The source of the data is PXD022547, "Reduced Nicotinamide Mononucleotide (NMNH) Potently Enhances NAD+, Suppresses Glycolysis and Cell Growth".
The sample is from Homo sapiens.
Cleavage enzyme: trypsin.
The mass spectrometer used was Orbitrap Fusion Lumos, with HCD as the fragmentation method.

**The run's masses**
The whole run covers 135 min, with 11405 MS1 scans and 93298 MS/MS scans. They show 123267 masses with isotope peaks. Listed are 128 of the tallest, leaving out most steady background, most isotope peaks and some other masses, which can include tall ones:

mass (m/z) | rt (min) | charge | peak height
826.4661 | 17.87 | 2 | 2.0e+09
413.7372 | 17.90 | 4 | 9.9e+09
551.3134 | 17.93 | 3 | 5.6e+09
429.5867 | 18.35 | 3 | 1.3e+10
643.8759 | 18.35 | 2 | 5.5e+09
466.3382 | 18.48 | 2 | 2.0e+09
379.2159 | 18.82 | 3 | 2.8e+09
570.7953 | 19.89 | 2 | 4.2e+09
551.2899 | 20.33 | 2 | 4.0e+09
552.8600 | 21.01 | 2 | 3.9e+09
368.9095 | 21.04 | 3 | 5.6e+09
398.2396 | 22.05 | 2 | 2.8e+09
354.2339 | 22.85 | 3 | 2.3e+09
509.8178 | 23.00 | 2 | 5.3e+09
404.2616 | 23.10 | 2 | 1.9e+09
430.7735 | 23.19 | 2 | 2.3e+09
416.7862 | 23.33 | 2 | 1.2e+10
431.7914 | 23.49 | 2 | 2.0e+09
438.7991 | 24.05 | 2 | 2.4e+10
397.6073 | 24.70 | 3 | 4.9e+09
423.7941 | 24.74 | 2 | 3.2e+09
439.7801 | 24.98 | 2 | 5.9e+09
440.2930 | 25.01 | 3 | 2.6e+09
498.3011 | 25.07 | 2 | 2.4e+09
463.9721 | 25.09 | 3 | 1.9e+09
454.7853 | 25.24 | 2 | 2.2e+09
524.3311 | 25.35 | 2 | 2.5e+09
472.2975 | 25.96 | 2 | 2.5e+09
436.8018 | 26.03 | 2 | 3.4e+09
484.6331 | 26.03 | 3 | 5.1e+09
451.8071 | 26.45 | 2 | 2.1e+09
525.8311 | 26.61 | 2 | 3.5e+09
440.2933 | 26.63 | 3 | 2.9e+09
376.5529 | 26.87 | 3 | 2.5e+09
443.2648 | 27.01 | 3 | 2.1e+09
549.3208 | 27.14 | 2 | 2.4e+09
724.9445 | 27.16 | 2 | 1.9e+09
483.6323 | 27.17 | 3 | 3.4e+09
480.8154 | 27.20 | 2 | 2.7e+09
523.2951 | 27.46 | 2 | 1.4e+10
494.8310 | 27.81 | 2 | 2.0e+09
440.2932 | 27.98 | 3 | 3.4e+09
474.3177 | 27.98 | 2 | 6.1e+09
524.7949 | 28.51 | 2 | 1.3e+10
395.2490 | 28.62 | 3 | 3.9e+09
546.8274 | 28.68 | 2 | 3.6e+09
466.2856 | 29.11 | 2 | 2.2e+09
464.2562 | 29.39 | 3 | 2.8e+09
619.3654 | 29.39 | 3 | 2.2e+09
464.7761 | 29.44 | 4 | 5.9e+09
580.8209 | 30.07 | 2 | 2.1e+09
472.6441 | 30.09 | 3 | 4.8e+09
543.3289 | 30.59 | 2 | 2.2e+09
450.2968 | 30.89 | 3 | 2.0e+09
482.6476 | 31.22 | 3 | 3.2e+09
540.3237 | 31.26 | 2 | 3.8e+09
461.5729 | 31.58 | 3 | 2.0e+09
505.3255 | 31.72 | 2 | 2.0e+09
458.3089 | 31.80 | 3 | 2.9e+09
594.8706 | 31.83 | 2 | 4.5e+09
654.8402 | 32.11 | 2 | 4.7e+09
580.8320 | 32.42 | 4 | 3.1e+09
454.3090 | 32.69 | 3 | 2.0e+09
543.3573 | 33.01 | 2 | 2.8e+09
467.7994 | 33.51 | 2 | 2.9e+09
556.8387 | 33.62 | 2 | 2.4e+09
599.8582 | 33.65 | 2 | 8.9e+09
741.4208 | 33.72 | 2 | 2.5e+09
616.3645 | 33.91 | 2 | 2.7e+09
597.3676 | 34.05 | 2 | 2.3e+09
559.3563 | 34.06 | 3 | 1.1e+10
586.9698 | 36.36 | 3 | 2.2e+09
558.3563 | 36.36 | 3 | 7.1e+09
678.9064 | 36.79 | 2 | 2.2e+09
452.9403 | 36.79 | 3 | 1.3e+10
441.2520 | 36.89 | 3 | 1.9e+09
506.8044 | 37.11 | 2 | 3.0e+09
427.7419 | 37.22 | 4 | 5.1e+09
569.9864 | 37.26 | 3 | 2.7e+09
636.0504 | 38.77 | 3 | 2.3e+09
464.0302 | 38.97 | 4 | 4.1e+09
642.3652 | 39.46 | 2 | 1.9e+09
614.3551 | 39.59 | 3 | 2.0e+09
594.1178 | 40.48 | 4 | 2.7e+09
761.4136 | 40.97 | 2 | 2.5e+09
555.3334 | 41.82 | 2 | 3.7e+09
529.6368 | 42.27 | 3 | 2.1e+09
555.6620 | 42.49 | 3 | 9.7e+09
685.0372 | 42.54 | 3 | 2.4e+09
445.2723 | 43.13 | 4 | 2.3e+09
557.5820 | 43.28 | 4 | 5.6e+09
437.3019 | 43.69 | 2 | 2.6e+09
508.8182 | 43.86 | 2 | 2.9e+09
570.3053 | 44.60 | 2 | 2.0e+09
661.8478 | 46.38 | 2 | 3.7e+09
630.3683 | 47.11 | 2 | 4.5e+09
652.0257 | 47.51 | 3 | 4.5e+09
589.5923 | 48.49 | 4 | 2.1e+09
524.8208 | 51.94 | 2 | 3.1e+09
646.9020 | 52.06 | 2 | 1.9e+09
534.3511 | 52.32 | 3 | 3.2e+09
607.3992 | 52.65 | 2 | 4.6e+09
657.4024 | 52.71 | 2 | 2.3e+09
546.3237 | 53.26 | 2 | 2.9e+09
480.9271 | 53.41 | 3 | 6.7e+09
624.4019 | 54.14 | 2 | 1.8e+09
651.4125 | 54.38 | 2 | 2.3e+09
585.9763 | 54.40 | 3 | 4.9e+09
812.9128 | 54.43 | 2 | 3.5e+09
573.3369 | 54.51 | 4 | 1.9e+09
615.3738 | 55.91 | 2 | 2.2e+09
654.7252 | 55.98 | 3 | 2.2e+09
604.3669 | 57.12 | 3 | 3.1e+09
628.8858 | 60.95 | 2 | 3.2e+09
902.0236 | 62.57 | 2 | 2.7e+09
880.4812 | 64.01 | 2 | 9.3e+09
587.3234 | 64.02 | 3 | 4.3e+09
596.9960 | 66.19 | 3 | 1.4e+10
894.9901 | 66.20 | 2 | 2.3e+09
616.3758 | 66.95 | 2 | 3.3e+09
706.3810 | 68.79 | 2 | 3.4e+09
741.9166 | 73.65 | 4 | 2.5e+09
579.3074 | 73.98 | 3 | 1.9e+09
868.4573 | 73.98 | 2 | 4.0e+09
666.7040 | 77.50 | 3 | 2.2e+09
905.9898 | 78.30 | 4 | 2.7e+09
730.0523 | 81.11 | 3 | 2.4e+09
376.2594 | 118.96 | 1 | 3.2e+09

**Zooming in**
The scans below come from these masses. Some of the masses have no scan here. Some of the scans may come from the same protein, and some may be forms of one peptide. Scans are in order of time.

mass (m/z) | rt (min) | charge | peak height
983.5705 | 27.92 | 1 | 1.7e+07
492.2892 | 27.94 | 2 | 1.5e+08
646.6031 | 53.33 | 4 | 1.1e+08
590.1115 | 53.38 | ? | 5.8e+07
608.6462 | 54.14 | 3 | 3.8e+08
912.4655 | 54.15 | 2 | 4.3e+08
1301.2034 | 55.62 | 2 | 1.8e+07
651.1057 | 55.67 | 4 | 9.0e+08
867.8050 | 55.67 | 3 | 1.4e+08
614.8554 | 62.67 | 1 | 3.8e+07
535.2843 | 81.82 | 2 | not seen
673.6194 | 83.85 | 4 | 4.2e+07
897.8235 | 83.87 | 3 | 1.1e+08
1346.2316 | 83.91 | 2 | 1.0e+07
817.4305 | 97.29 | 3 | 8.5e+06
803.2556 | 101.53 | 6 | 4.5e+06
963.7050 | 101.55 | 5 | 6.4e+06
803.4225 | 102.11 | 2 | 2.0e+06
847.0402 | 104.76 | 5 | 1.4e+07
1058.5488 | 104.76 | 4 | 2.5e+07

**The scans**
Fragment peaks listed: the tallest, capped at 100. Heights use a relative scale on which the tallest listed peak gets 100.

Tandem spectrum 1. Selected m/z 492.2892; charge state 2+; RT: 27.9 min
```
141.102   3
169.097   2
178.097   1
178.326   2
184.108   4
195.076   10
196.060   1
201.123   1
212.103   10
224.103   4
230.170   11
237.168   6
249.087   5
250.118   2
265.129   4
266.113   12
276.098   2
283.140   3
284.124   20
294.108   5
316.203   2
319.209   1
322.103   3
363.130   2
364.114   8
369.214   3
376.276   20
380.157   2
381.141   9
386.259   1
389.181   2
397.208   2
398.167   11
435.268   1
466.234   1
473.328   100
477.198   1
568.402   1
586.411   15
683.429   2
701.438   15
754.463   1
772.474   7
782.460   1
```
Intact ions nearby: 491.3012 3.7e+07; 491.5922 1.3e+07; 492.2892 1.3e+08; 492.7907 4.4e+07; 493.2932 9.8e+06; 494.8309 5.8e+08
Peaks accounted for: 376.276 is y1 | 473.328 is y2 | 586.411 is y3 | 701.438 is y4 | 772.474 is y5 | 435.268 is y6++ | 212.103 is b2 | 283.140 is b3 | 398.167 is b4 | 568.402 is y3-H2O | 683.429 is y4-H2O | 754.463 is y5-H2O | 195.076 is b2-NH3 | 265.129 is b3-H2O | 266.113 is b3-NH3 | 380.157 is b4-H2O | 381.141 is b4-NH3 | 184.108 is a2 | 141.102 is internal-PA-CO | 169.097 is internal-PA | 284.124 is internal-PAD | 397.208 is internal-PADL | 230.170 is intact tag
Matches:
  NPADLPK(+229.16)	0.99
Source protein: Elongation factor 2 (EEF2, P13639)

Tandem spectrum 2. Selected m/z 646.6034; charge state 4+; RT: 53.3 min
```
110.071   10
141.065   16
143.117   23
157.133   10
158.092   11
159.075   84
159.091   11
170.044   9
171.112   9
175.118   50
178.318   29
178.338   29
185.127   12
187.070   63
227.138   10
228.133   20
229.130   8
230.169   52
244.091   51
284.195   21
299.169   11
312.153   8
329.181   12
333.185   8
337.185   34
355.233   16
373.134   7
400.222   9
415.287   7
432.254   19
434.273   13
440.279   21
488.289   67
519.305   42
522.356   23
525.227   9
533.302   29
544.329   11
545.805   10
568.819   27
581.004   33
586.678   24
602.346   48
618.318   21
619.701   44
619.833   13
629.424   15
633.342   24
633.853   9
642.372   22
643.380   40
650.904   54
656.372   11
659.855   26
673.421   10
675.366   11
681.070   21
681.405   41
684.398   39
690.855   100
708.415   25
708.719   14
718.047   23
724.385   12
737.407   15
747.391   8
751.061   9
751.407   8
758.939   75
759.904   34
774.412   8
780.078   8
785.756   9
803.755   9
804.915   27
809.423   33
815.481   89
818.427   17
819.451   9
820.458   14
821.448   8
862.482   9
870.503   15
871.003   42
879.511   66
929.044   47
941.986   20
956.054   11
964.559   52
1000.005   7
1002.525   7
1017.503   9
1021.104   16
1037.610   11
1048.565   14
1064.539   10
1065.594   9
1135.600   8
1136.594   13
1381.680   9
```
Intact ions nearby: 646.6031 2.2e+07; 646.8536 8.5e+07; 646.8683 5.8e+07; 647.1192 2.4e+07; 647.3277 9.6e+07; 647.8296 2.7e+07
Peaks accounted for: 175.118 is y1 | 333.185 is y3 | 432.254 is y4 | 618.318 is y6 | 488.289 is y7++ | 545.805 is y8++ | 602.346 is y9++ | 659.855 is y10++ | 724.385 is y11++ | 759.904 is y12++ | 941.986 is y16++ | 1065.594 is b8 | 533.302 is b8++ | 568.819 is b9++ | 633.342 is b10++ | 690.855 is b11++ | 747.391 is b12++ | 804.915 is b13++ | 718.047 is b16+++ | 751.061 is b17+++ | 780.078 is b18+++ | 803.755 is b19+++ | 158.092 is y1-NH3 | 229.130 is y2-NH3 | 440.279 is b2-NH3 | 684.398 is b4-NH3 | 1048.565 is b8-NH3 | 544.329 is internal-K(+229.16)GE | 230.169 is intact tag
Matches:
  (+229.16)-ARPFPD(-18.01)GLAEDIDK(+229.16)GEVSAR	0.85
Source protein: Elongation factor 2 (EEF2, P13639)

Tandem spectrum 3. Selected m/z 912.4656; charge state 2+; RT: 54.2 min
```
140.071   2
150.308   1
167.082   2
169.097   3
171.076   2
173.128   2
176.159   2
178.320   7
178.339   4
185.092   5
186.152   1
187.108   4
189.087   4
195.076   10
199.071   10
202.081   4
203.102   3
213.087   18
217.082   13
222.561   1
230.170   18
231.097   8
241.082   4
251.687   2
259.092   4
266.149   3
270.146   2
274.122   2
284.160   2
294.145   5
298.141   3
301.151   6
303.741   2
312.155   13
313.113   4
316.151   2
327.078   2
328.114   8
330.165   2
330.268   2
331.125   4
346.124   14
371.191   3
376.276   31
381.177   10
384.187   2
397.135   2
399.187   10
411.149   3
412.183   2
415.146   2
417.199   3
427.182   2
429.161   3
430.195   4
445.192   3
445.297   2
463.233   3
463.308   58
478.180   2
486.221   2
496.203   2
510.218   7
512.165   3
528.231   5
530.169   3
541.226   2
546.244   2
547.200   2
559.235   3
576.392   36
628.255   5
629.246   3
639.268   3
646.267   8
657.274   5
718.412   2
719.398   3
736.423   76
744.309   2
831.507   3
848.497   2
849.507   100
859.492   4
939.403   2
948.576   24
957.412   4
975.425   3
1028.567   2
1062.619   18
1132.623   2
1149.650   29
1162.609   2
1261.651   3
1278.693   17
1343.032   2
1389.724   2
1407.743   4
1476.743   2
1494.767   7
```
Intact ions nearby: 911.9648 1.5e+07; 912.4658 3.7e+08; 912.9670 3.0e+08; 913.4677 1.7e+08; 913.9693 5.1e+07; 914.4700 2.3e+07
Peaks accounted for: 376.276 is y1 | 463.308 is y2 | 576.392 is y3 | 736.423 is y4 | 849.507 is y5 | 948.576 is y6 | 1062.619 is y7 | 1149.650 is y8 | 1278.693 is y9 | 1407.743 is y10 | 1494.767 is y11 | 231.097 is b2 | 330.165 is b3 | 417.199 is b4 | 546.244 is b5 | 975.425 is b9 | 445.297 is y2-H2O | 718.412 is y4-H2O | 719.398 is y4-NH3 | 1132.623 is y8-NH3 | 1389.724 is y10-H2O | 213.087 is b2-H2O | 312.155 is b3-H2O | 399.187 is b4-H2O | 528.231 is b5-H2O | 657.274 is b6-H2O | 744.309 is b7-H2O | 957.412 is b9-H2O | 203.102 is a2 | 169.097 is internal-VS-H2O | 187.108 is internal-VS | 189.087 is internal-SE-CO | 199.071 is internal-SE-H2O | 202.081 is internal-SN | 217.082 is internal-SE | 241.082 is internal-EE-H2O | 259.092 is internal-EE | 274.122 is internal-LC(+57.02) | 298.141 is internal-VSE-H2O | 301.151 is internal-SNV | 313.113 is internal-ESN-H2O | 316.151 is internal-VSE | 328.114 is internal-SEE-H2O | 331.125 is internal-ESN | 346.124 is internal-SEE | 430.195 is internal-ESNV | 445.192 is internal-VSEE | 230.170 is intact tag
Matches:
  ETVSEESNVLC(+57.02)LSK(+229.16)	0.99
Source protein: Elongation factor 2 (EEF2, P13639)

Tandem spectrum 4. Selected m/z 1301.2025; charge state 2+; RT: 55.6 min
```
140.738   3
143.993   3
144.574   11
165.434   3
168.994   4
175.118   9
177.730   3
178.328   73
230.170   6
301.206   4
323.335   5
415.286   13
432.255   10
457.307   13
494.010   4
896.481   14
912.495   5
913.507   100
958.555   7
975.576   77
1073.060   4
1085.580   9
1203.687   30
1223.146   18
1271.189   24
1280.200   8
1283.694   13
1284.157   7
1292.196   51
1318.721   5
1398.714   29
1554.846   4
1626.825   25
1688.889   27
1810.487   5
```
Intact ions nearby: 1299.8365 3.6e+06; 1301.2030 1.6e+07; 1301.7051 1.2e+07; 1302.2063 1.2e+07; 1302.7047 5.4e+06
Peaks accounted for: 175.118 is y1 | 432.255 is y4 | 975.576 is y7 | 1203.687 is y9 | 1318.721 is y10 | 1688.889 is y14 | 1073.060 is y18++ | 301.206 is b1 | 457.307 is b2 | 913.507 is b6 | 1283.694 is b10 | 1398.714 is b11 | 1626.825 is b13 | 1085.580 is b16++ | 958.555 is y7-NH3 | 896.481 is b6-NH3 | 1292.196 is precursor-H2O++ | 415.286 is internal-K(+229.16)G | 230.170 is intact tag
Matches:
  (+229.16)-ARPFPDGLAEDIDK(+229.16)GEVSAR	0.90
Source protein: Elongation factor 2 (EEF2, P13639)

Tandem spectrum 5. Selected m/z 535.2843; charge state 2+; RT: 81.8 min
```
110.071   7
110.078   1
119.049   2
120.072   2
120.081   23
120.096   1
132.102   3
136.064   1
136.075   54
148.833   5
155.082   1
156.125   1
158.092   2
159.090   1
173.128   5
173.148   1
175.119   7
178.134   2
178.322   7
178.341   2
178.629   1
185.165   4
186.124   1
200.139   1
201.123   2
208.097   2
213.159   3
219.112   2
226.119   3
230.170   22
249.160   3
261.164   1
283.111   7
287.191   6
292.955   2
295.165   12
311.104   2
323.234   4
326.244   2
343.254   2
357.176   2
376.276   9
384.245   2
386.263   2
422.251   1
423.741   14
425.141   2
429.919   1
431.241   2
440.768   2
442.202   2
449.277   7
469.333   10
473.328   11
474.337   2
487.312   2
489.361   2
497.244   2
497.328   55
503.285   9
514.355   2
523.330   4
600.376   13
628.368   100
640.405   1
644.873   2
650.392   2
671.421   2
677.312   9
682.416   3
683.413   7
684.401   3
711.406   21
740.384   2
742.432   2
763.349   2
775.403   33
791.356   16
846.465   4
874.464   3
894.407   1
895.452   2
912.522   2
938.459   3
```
Peaks accounted for: 132.102 is y1 | 295.165 is y2 | 442.202 is y3 | 287.191 is b1 | 384.245 is b2 | 497.328 is b3 | 628.368 is b4 | 775.403 is b5 | 938.459 is b6 | 711.406 is b5-CH4SO | 874.464 is b6-CH4SO | 469.333 is a3 | 600.376 is a4 | 503.285 is precursor-CH4SO++ | 283.111 is internal-M(+15.99)Y-CO | 311.104 is internal-M(+15.99)Y | 136.075 is Imm-Y | 230.170 is intact tag
Matches:
  (+229.16)-GPLMM(+15.99)YI	0.98
Source protein: Elongation factor 2 (EEF2, P13639)

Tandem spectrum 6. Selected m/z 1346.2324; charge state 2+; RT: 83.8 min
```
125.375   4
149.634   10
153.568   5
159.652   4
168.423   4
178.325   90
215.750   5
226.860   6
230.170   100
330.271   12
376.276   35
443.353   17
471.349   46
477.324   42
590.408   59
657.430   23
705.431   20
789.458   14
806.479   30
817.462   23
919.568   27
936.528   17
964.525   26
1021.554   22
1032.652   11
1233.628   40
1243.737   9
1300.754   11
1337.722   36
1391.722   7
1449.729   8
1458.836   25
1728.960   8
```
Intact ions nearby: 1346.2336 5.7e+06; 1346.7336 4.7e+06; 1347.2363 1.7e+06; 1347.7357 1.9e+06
Peaks accounted for: 376.276 is y1 | 477.324 is y2 | 590.408 is y3 | 705.431 is y4 | 806.479 is y5 | 919.568 is y6 | 1032.652 is y7 | 1243.737 is y9 | 1300.754 is y10 | 1458.836 is y12 | 471.349 is b2 | 657.430 is b3 | 817.462 is b4 | 964.525 is b5 | 1021.554 is b6 | 1233.628 is b8 | 789.458 is y5-NH3 | 330.271 is a1 | 443.353 is a2 | 936.528 is a5 | 1337.722 is precursor-NH3++ | 230.170 is intact tag
Matches:
  K(+229.16)IWC(+57.02)FGPDGTGPNILTDITK(+229.16)	0.95
Source protein: Elongation factor 2 (EEF2, P13639)

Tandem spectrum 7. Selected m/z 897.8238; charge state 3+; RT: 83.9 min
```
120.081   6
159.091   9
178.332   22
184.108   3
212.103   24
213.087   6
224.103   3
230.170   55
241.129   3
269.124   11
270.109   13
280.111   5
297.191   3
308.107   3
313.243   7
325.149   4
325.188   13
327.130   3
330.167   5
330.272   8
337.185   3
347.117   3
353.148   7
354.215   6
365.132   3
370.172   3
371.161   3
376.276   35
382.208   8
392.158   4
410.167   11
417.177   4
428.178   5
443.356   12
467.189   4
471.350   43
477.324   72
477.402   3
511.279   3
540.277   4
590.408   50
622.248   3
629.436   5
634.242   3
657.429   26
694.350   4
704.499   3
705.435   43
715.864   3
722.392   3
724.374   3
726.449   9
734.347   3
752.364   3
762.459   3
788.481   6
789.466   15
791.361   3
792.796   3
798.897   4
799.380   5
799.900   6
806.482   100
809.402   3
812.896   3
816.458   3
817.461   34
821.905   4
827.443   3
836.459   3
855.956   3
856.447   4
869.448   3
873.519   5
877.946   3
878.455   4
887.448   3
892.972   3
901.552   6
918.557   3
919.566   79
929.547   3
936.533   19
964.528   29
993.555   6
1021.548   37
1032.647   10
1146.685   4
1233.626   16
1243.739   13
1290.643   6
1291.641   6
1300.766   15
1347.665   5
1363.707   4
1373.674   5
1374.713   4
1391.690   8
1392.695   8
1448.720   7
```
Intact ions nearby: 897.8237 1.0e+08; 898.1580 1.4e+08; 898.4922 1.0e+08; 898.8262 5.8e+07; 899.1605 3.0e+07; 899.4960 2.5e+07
The same neutral mass as scan 6, in a different charge state and at about the same time. The peaks in common include scan 6's y2, y3, y4, y5, y6, y7, y9 and y10.
Peaks accounted for: 376.276 is y1 | 477.324 is y2 | 590.408 is y3 | 705.435 is y4 | 806.482 is y5 | 919.566 is y6 | 1032.647 is y7 | 1146.685 is y8 | 1243.739 is y9 | 1300.766 is y10 | 471.350 is b2 | 657.429 is b3 | 817.461 is b4 | 964.528 is b5 | 1021.548 is b6 | 511.279 is b6++ | 1233.626 is b8 | 1290.643 is b9 | 1391.690 is b10 | 1448.720 is b11 | 901.552 is y6-H2O | 827.443 is y14-NH3++ | 855.956 is y15-NH3++ | 715.864 is b11-H2O++ | 821.905 is b13-NH3++ | 877.946 is b14-H2O++ | 330.272 is a1 | 443.356 is a2 | 629.436 is a3 | 789.466 is a4 | 936.533 is a5 | 993.555 is a6 | 1363.707 is a10 | 184.108 is internal-PN-CO | 212.103 is internal-PN | 213.087 is internal-PD | 269.124 is internal-GPN | 270.109 is internal-GPD | 280.111 is internal-C(+57.02)F-CO | 308.107 is internal-C(+57.02)F | 325.188 is internal-PNI | 327.130 is internal-GPDG | 330.167 is internal-LTD | 347.117 is internal-WC(+57.02) | 370.172 is internal-TGPN | 382.208 is internal-GPNI | 417.177 is internal-FGPD | 428.178 is internal-PDGTG | 120.081 is Imm-F | 159.091 is Imm-W | 230.170 is intact tag | 878.455 is b14-H2O++ isotope | 1291.641 is b9 isotope | 1392.695 is b10 isotope
Matches:
  K(+229.16)IWC(+57.02)FGPDGTGPNILTDITK(+229.16)	0.99
Source protein: Elongation factor 2 (EEF2, P13639)

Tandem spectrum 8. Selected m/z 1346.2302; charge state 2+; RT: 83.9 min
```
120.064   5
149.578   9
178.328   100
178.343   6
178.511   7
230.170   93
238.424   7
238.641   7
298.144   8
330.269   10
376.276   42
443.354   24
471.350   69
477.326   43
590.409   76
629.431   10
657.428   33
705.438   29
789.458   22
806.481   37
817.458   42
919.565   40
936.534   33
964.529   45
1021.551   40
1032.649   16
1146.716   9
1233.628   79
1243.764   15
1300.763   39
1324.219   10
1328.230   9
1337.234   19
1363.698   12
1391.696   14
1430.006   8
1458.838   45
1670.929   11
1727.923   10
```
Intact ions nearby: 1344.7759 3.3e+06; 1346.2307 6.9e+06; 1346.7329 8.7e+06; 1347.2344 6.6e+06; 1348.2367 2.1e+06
The same neutral mass as scan 7, at another charge and at about the same time. Shared peaks include that scan's y1, y2, y3, y4, y5, y6, y7 and y10.
Peaks accounted for: 376.276 is y1 | 477.326 is y2 | 590.409 is y3 | 705.438 is y4 | 806.481 is y5 | 919.565 is y6 | 1032.649 is y7 | 1300.763 is y10 | 1458.838 is y12 | 1670.929 is y14 | 1727.923 is y15 | 471.350 is b2 | 657.428 is b3 | 817.458 is b4 | 964.529 is b5 | 1021.551 is b6 | 1233.628 is b8 | 1391.696 is b10 | 789.458 is y5-NH3 | 330.269 is a1 | 443.354 is a2 | 629.431 is a3 | 936.534 is a5 | 1363.698 is a10 | 1337.234 is precursor-H2O++ | 230.170 is intact tag
Matches:
  K(+229.16)IWC(+57.02)FGPDGTGPNILTDITK(+229.16)	0.99
Source protein: Elongation factor 2 (EEF2, P13639)

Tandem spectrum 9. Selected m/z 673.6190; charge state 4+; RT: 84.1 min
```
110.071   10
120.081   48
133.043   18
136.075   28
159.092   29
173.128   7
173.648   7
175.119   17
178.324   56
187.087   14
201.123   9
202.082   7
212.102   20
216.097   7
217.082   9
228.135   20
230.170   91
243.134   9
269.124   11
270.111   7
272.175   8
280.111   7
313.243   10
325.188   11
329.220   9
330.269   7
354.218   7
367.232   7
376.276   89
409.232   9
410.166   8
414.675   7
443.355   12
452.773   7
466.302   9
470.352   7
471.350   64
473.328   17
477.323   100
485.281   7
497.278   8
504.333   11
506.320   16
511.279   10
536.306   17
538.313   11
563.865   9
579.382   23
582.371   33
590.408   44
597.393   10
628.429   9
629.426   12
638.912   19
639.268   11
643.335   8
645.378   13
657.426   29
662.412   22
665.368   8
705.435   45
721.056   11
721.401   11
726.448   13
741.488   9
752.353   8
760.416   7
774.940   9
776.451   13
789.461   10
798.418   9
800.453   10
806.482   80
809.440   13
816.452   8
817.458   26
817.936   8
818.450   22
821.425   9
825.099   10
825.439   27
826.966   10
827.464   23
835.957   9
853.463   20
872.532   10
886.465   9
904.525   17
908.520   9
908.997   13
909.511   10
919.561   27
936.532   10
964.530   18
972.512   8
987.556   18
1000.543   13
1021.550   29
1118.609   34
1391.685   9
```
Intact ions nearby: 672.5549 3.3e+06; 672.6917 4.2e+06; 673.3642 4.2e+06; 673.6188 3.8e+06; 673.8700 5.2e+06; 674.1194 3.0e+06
Same neutral mass as scan 8, at another charge and at about the same time. Shared peaks include scan 8's b6, b10, y1, y2, y3, y4, y5 and y6.
Peaks accounted for: 376.276 is y1 | 477.323 is y2 | 590.408 is y3 | 705.435 is y4 | 806.482 is y5 | 919.561 is y6 | 835.957 is y14++ | 471.350 is b2 | 657.426 is b3 | 329.220 is b3++ | 817.458 is b4 | 409.232 is b4++ | 964.530 is b5 | 1021.550 is b6 | 511.279 is b6++ | 1118.609 is b7 | 1391.685 is b10 | 789.461 is y5-NH3 | 721.401 is y12-NH3++ | 826.966 is y14-H2O++ | 330.269 is a1 | 443.355 is a2 | 629.426 is a3 | 936.532 is a5 | 212.102 is internal-PN | 216.097 is internal-GTG | 217.082 is internal-TD | 228.135 is internal-NI | 269.124 is internal-GPN | 325.188 is internal-PNI | 120.081 is Imm-F | 133.043 is Imm-C(cam) | 159.092 is Imm-W | 230.170 is intact tag
Matches:
  K(+229.16)IWC(+57.02)FGPDGTGPNILTDITK(+229.16)	0.99
Source protein: Elongation factor 2 (EEF2, P13639)

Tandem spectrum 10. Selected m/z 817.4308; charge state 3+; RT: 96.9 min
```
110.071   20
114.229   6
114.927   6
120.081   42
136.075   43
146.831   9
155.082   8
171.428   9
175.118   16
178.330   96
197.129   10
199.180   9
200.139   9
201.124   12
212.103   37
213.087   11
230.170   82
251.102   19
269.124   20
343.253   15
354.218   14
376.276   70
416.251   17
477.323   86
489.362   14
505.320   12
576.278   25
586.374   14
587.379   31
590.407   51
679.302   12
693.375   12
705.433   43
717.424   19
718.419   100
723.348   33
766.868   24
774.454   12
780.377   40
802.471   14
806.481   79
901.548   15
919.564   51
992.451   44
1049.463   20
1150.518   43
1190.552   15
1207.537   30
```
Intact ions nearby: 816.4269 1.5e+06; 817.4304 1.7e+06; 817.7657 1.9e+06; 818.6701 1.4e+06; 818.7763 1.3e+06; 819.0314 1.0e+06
Against scan 8, the neutral mass is about 241.18 Da lighter. Recurring here: that scan's y1, y2, y3, y4, y5 and y6. Moved by the same mass: that scan's b3 to 416.251 (b1 here), b4 to 576.278 (b2 here), b5 to 723.348 (b3 here), b6 to 780.377 (b4 here), b8 to 992.451 (b6 here).
Peaks accounted for: 376.276 is y1 | 477.323 is y2 | 590.407 is y3 | 705.433 is y4 | 806.481 is y5 | 919.564 is y6 | 416.251 is b1 | 576.278 is b2 | 723.348 is b3 | 780.377 is b4 | 992.451 is b6 | 1049.463 is b7 | 1150.518 is b8 | 1207.537 is b9 | 901.548 is y6-H2O | 155.082 is internal-GP | 212.103 is internal-PN | 213.087 is internal-PD | 269.124 is internal-GPN | 120.081 is Imm-F | 230.170 is intact tag
Matches:
  (+229.16)-WC(+57.02)FGPDGTGPNILTDITK(+229.16)	0.99
Source protein: Elongation factor 2 (EEF2, P13639)

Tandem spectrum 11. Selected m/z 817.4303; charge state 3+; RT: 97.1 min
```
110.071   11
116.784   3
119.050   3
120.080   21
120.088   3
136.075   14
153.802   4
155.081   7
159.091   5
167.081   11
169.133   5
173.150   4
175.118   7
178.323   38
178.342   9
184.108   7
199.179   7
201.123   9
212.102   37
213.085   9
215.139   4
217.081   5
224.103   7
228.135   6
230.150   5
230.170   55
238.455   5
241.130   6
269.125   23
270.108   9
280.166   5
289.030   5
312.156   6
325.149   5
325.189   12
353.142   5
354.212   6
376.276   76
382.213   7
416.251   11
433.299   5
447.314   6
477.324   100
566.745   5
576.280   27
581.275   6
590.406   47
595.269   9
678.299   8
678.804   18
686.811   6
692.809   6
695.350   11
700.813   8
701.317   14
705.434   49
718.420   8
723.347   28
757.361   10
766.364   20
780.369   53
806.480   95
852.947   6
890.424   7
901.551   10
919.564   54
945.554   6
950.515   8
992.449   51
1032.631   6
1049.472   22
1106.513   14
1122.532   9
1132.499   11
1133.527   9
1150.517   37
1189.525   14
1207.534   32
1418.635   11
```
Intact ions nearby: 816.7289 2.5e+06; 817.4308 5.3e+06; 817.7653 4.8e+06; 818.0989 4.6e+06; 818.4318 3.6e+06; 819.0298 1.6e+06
Same precursor as scan 10 and at about the same time. Recurring here: scan 10's b8, b9, y1, y2, y3, y4, y5 and y6.
Peaks accounted for: 376.276 is y1 | 477.324 is y2 | 590.406 is y3 | 705.434 is y4 | 806.480 is y5 | 919.564 is y6 | 416.251 is b1 | 576.280 is b2 | 723.347 is b3 | 780.369 is b4 | 992.449 is b6 | 1049.472 is b7 | 1150.517 is b8 | 1207.534 is b9 | 1418.635 is b11 | 901.551 is y6-H2O | 1132.499 is b8-H2O | 1189.525 is b9-H2O | 695.350 is a3 | 155.081 is internal-GP | 184.108 is internal-PN-CO | 212.102 is internal-PN | 213.085 is internal-PD | 215.139 is internal-LT | 217.081 is internal-TD | 228.135 is internal-NI | 269.125 is internal-GPN | 270.108 is internal-GPD | 325.189 is internal-PNI | 120.080 is Imm-F | 159.091 is Imm-W | 230.170 is intact tag
Matches:
  (+229.16)-WC(+57.02)FGPDGTGPNILTDITK(+229.16)	0.99
Source protein: Elongation factor 2 (EEF2, P13639)

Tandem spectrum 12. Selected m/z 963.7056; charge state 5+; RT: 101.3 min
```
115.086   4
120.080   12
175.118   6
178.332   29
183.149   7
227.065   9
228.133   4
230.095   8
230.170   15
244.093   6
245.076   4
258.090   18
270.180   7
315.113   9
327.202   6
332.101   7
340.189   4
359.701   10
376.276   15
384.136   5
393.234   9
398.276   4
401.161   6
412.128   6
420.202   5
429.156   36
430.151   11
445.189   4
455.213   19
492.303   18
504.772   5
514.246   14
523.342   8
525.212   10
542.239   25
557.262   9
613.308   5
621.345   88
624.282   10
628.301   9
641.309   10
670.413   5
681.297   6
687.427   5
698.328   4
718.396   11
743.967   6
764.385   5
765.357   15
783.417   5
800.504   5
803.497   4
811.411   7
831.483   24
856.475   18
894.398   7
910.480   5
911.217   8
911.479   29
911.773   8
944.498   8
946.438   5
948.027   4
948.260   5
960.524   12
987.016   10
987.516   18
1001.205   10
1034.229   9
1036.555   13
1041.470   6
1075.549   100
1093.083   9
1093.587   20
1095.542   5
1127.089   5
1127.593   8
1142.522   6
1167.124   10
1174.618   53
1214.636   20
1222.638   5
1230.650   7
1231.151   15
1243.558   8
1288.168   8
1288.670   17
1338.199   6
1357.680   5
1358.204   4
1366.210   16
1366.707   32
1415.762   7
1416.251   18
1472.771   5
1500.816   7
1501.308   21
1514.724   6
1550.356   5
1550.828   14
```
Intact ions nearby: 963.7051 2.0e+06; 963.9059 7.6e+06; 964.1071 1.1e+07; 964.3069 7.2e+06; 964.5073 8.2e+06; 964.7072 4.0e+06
Peaks accounted for: 175.118 is y1 | 420.202 is y3 | 557.262 is y4 | 628.301 is y5 | 765.357 is y6 | 894.398 is y7 | 1041.470 is y8 | 1142.522 is y9 | 1243.558 is y10 | 1514.724 is y13 | 987.016 is y15++ | 1036.555 is y16++ | 1093.083 is y17++ | 1230.650 is y19++ | 1288.168 is y20++ | 1366.210 is y22++ | 1415.762 is y23++ | 1500.816 is y25++ | 393.234 is b1 | 492.303 is b2 | 621.345 is b3 | 718.396 is b4 | 831.483 is b5 | 960.524 is b6 | 1075.549 is b7 | 1174.618 is b8 | 227.065 is internal-ED-H2O | 228.133 is internal-NI | 230.095 is internal-PC(+57.02)-CO | 244.093 is internal-DQ | 245.076 is internal-ED | 258.090 is internal-PC(+57.02) | 270.180 is internal-IVG | 315.113 is internal-PC(+57.02)G | 327.202 is internal-NIV | 332.101 is internal-C(+57.02)GN | 340.189 is internal-EPI | 429.156 is internal-PC(+57.02)GN | 445.189 is internal-C(+57.02)GNI | 455.213 is internal-PIED | 542.239 is internal-PC(+57.02)GNI | 641.309 is internal-PC(+57.02)GNIV | 120.080 is Imm-F | 230.170 is intact tag | 987.516 is y15++ isotope | 1093.587 is y17++ isotope | 1231.151 is y19++ isotope | 1288.670 is y20++ isotope | 1366.707 is y22++ isotope | 1501.308 is y25++ isotope
Matches:
  (+229.16)-YVEPIEDVPC(+57.02)GNIVGLVGVDQFLVK(+229.16)TGTITTFEHAHNMR	0.99
Source protein: Elongation factor 2 (EEF2, P13639)

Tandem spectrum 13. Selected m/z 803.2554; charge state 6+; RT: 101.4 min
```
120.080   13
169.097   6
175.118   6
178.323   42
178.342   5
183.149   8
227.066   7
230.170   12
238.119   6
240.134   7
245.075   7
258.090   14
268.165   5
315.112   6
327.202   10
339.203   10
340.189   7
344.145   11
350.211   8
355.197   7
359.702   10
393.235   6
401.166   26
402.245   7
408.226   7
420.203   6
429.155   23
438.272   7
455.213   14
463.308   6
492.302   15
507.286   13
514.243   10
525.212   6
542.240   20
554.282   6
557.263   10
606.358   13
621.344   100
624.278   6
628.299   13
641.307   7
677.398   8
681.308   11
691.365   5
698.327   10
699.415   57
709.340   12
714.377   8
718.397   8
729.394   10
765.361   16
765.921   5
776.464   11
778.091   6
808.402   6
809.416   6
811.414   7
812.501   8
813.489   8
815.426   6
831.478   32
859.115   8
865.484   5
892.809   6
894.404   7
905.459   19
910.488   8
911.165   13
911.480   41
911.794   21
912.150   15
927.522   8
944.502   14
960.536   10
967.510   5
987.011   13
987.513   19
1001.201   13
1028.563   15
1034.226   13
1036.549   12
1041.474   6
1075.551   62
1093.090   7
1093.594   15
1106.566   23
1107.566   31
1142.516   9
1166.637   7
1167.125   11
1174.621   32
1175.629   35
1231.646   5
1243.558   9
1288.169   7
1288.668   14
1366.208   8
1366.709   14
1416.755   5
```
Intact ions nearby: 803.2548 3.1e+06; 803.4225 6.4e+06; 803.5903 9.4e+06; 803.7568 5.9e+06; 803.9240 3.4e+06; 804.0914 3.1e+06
Same neutral mass as scan 12, in a different charge state and at about the same time. Recurring here: scan 12's y8, y9, y10, y15++, y16++, y17++, y20++ and y22++.
Peaks accounted for: 175.118 is y1 | 420.203 is y3 | 557.263 is y4 | 628.299 is y5 | 765.361 is y6 | 894.404 is y7 | 1041.474 is y8 | 1142.516 is y9 | 1243.558 is y10 | 808.402 is y14++ | 987.011 is y15++ | 1036.549 is y16++ | 691.365 is y16+++ | 1093.090 is y17++ | 1166.637 is y18++ | 778.091 is y18+++ | 1288.169 is y20++ | 859.115 is y20+++ | 1366.208 is y22++ | 393.235 is b1 | 492.302 is b2 | 621.344 is b3 | 718.397 is b4 | 831.478 is b5 | 960.536 is b6 | 1075.551 is b7 | 1174.621 is b8 | 315.112 is internal-PC(+57.02)G | 327.202 is internal-NIV | 340.189 is internal-EPI | 344.145 is internal-EDV | 429.155 is internal-PC(+57.02)GN | 455.213 is internal-PIED | 542.240 is internal-PC(+57.02)GNI | 554.282 is internal-PIEDV | 641.307 is internal-PC(+57.02)GNIV | 120.080 is Imm-F | 230.170 is intact tag | 987.513 is y15++ isotope | 1093.594 is y17++ isotope | 1175.629 is b8 isotope | 1288.668 is y20++ isotope | 1366.709 is y22++ isotope
Matches:
  (+229.16)-YVEPIEDVPC(+57.02)GNIVGLVGVDQFLVK(+229.16)TGTITTFEHAHNMR	0.99
Source protein: Elongation factor 2 (EEF2, P13639)

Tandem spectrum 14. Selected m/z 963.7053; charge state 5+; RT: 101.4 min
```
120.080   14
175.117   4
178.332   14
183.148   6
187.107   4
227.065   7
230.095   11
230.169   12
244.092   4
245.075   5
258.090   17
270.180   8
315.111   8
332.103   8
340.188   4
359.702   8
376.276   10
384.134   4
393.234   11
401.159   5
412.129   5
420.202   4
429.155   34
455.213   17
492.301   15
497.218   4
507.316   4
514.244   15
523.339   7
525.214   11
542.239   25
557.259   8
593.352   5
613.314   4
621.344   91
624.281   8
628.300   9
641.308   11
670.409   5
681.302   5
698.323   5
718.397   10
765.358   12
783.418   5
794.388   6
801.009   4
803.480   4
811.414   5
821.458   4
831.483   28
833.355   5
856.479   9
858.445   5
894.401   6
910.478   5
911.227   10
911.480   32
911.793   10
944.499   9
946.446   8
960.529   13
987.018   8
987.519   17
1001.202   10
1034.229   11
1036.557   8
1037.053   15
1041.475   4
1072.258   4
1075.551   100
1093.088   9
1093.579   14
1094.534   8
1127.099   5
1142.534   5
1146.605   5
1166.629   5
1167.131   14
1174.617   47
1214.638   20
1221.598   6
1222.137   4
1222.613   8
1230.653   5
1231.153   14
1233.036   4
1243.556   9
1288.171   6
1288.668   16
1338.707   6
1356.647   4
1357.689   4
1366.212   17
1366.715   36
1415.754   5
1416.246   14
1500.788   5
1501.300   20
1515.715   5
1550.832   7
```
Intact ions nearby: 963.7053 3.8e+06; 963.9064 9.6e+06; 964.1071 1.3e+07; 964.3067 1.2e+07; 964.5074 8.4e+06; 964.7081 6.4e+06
The same neutral mass as scan 13, at another charge and at about the same time. Recurring here: scan 13's y8, y10, y15++, y16++, y17++, y18++, y20++ and y22++.
Peaks accounted for: 175.117 is y1 | 420.202 is y3 | 557.259 is y4 | 628.300 is y5 | 765.358 is y6 | 894.401 is y7 | 1041.475 is y8 | 1243.556 is y10 | 1356.647 is y11 | 987.018 is y15++ | 1036.557 is y16++ | 1093.088 is y17++ | 1166.629 is y18++ | 1230.653 is y19++ | 1288.171 is y20++ | 1366.212 is y22++ | 1415.754 is y23++ | 1500.788 is y25++ | 393.234 is b1 | 492.301 is b2 | 621.344 is b3 | 718.397 is b4 | 831.483 is b5 | 960.529 is b6 | 1075.551 is b7 | 1174.617 is b8 | 1222.137 is y19-NH3++ | 1357.689 is y22-NH3++ | 593.352 is a3 | 227.065 is internal-ED-H2O | 230.095 is internal-PC(+57.02)-CO | 244.092 is internal-DQ | 245.075 is internal-ED | 258.090 is internal-PC(+57.02) | 270.180 is internal-IVG | 315.111 is internal-PC(+57.02)G | 332.103 is internal-C(+57.02)GN | 340.188 is internal-EPI | 429.155 is internal-PC(+57.02)GN | 455.213 is internal-PIED | 542.239 is internal-PC(+57.02)GNI | 641.308 is internal-PC(+57.02)GNIV | 120.080 is Imm-F | 230.169 is intact tag | 987.519 is y15++ isotope | 1037.053 is y16++ isotope | 1231.153 is y19++ isotope | 1288.668 is y20++ isotope | 1366.715 is y22++ isotope | 1416.246 is y23++ isotope
Matches:
  (+229.16)-YVEPIEDVPC(+57.02)GNIVGLVGVDQFLVK(+229.16)TGTITTFEHAHNMR	0.99
Source protein: Elongation factor 2 (EEF2, P13639)

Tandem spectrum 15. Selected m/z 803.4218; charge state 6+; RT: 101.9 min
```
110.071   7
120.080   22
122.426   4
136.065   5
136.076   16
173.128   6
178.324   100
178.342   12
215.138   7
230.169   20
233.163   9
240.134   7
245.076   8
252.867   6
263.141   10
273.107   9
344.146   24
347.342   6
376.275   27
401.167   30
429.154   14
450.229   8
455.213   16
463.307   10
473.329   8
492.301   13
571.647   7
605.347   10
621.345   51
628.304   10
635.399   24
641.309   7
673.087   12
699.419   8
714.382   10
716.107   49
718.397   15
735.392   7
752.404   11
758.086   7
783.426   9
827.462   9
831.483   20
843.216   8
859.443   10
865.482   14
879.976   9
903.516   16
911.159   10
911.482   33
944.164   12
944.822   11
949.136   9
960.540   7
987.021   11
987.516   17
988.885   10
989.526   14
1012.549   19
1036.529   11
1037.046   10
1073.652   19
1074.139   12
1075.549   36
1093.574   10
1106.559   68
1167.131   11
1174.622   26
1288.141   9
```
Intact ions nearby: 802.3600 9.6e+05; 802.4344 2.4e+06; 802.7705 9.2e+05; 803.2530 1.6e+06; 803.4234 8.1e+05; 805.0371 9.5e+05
Peaks accounted for: 628.304 is y5 | 987.021 is y15++ | 1036.529 is y16++ | 911.159 is y22+++ | 944.164 is y23+++ | 492.301 is b2 | 621.345 is b3 | 718.397 is b4 | 831.483 is b5 | 960.540 is b6 | 1075.549 is b7 | 1174.622 is b8 | 344.146 is internal-EDV | 429.154 is internal-PC(+57.02)GN | 455.213 is internal-PIED | 641.309 is internal-PC(+57.02)GNIV | 110.071 is Imm-H | 120.080 is Imm-F | 136.076 is Imm-Y | 230.169 is intact tag | 987.516 is y15++ isotope
Matches:
  (+229.16)-YVEPIEDVPC(+57.02)GNIVGLVGVDQFLVK(+229.16)TGTITTFEHAHNMR isolated at M+1	0.65
  (+229.16)-YVEPIEDVPC(+57.02)GN(+0.98)IVGLVGVDQFLVK(+229.16)TGTITTFEHAHNMR	0.15
  (+229.16)-YVEPIEDVPC(+57.02)GNIVGLVGVDQFLVK(+229.16)TGTITTFEHAHN(+0.98)MR	0.05
The 1 Da shift has two readings: isotope or deamidation.
Source protein: Elongation factor 2 (EEF2, P13639)

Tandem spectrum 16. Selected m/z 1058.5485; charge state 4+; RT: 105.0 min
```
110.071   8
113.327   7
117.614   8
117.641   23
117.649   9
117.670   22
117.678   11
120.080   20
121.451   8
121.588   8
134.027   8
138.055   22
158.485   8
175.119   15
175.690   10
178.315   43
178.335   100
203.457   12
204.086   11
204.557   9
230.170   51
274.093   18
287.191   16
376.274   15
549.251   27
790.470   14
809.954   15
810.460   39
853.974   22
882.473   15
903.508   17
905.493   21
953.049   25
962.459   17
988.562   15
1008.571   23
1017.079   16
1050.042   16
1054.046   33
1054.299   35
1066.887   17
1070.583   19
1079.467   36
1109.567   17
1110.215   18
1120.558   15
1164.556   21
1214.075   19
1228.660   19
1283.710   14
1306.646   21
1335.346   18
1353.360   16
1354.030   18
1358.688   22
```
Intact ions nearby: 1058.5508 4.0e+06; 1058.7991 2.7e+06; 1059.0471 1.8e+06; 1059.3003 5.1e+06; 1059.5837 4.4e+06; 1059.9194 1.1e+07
Peaks accounted for: 175.119 is y1 | 549.251 is y4 | 1079.467 is y9 | 962.459 is y14++ | 1306.646 is y21++ | 1109.567 is y25+++ | 287.191 is b1 | 790.470 is b5 | 905.493 is b6 | 810.460 is b10++ | 853.974 is b11++ | 903.508 is b12++ | 953.049 is b13++ | 988.562 is b14++ | 1017.079 is b15++ | 1008.571 is b21+++ | 1070.583 is b23+++ | 1054.046 is precursor-H2O++++ | 1054.299 is precursor-NH3++++ | 120.080 is Imm-F | 230.170 is intact tag
Matches:
  (+229.16)-GVQYLN(+0.98)EIK(+229.16)DSVVAGFQWATK(+229.16)EGALC(+57.02)EENMR	0.98
Source protein: Elongation factor 2 (EEF2, P13639)

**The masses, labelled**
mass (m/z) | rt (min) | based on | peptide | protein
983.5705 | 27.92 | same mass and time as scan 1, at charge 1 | NPADLPK(+229.16) | EEF2
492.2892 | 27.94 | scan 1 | NPADLPK(+229.16) | EEF2
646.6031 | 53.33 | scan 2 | (+229.16)-ARPFPD(-18.01)GLAEDIDK(+229.16)GEVSAR | EEF2
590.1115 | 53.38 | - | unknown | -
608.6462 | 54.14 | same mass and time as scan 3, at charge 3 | ETVSEESNVLC(+57.02)LSK(+229.16) | EEF2
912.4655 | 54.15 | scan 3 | ETVSEESNVLC(+57.02)LSK(+229.16) | EEF2
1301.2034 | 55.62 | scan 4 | (+229.16)-ARPFPDGLAEDIDK(+229.16)GEVSAR | EEF2
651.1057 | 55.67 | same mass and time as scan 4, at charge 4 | (+229.16)-ARPFPDGLAEDIDK(+229.16)GEVSAR | EEF2
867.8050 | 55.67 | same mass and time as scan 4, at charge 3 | (+229.16)-ARPFPDGLAEDIDK(+229.16)GEVSAR | EEF2
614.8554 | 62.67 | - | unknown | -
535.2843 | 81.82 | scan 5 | (+229.16)-GPLMM(+15.99)YI | EEF2
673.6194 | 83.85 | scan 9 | K(+229.16)IWC(+57.02)FGPDGTGPNILTDITK(+229.16) | EEF2
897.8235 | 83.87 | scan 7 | K(+229.16)IWC(+57.02)FGPDGTGPNILTDITK(+229.16) | EEF2
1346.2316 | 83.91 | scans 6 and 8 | K(+229.16)IWC(+57.02)FGPDGTGPNILTDITK(+229.16) | EEF2
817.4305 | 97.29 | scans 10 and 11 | (+229.16)-WC(+57.02)FGPDGTGPNILTDITK(+229.16) | EEF2
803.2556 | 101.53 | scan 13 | (+229.16)-YVEPIEDVPC(+57.02)GNIVGLVGVDQFLVK(+229.16)TGTITTFEHAHNMR | EEF2
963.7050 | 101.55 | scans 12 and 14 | (+229.16)-YVEPIEDVPC(+57.02)GNIVGLVGVDQFLVK(+229.16)TGTITTFEHAHNMR | EEF2
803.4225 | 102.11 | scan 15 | (+229.16)-YVEPIEDVPC(+57.02)GNIVGLVGVDQFLVK(+229.16)TGTITTFEHAHNMR isolated at M+1 (uncertain) | EEF2
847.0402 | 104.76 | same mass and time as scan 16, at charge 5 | (+229.16)-GVQYLN(+0.98)EIK(+229.16)DSVVAGFQWATK(+229.16)EGALC(+57.02)EENMR | EEF2
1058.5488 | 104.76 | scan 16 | (+229.16)-GVQYLN(+0.98)EIK(+229.16)DSVVAGFQWATK(+229.16)EGALC(+57.02)EENMR | EEF2

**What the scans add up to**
- Scans 1, 2, 3, 4, 5, 6, 7, 8, 9, 10, 11, 12, 13, 14, 15 and 16: 8 peptides of Elongation factor 2 (EEF2, P13639). These scans cover residues 392-398, 457-495, 513-519, 581-594, 606-625 and 648-698 of its 858 residues.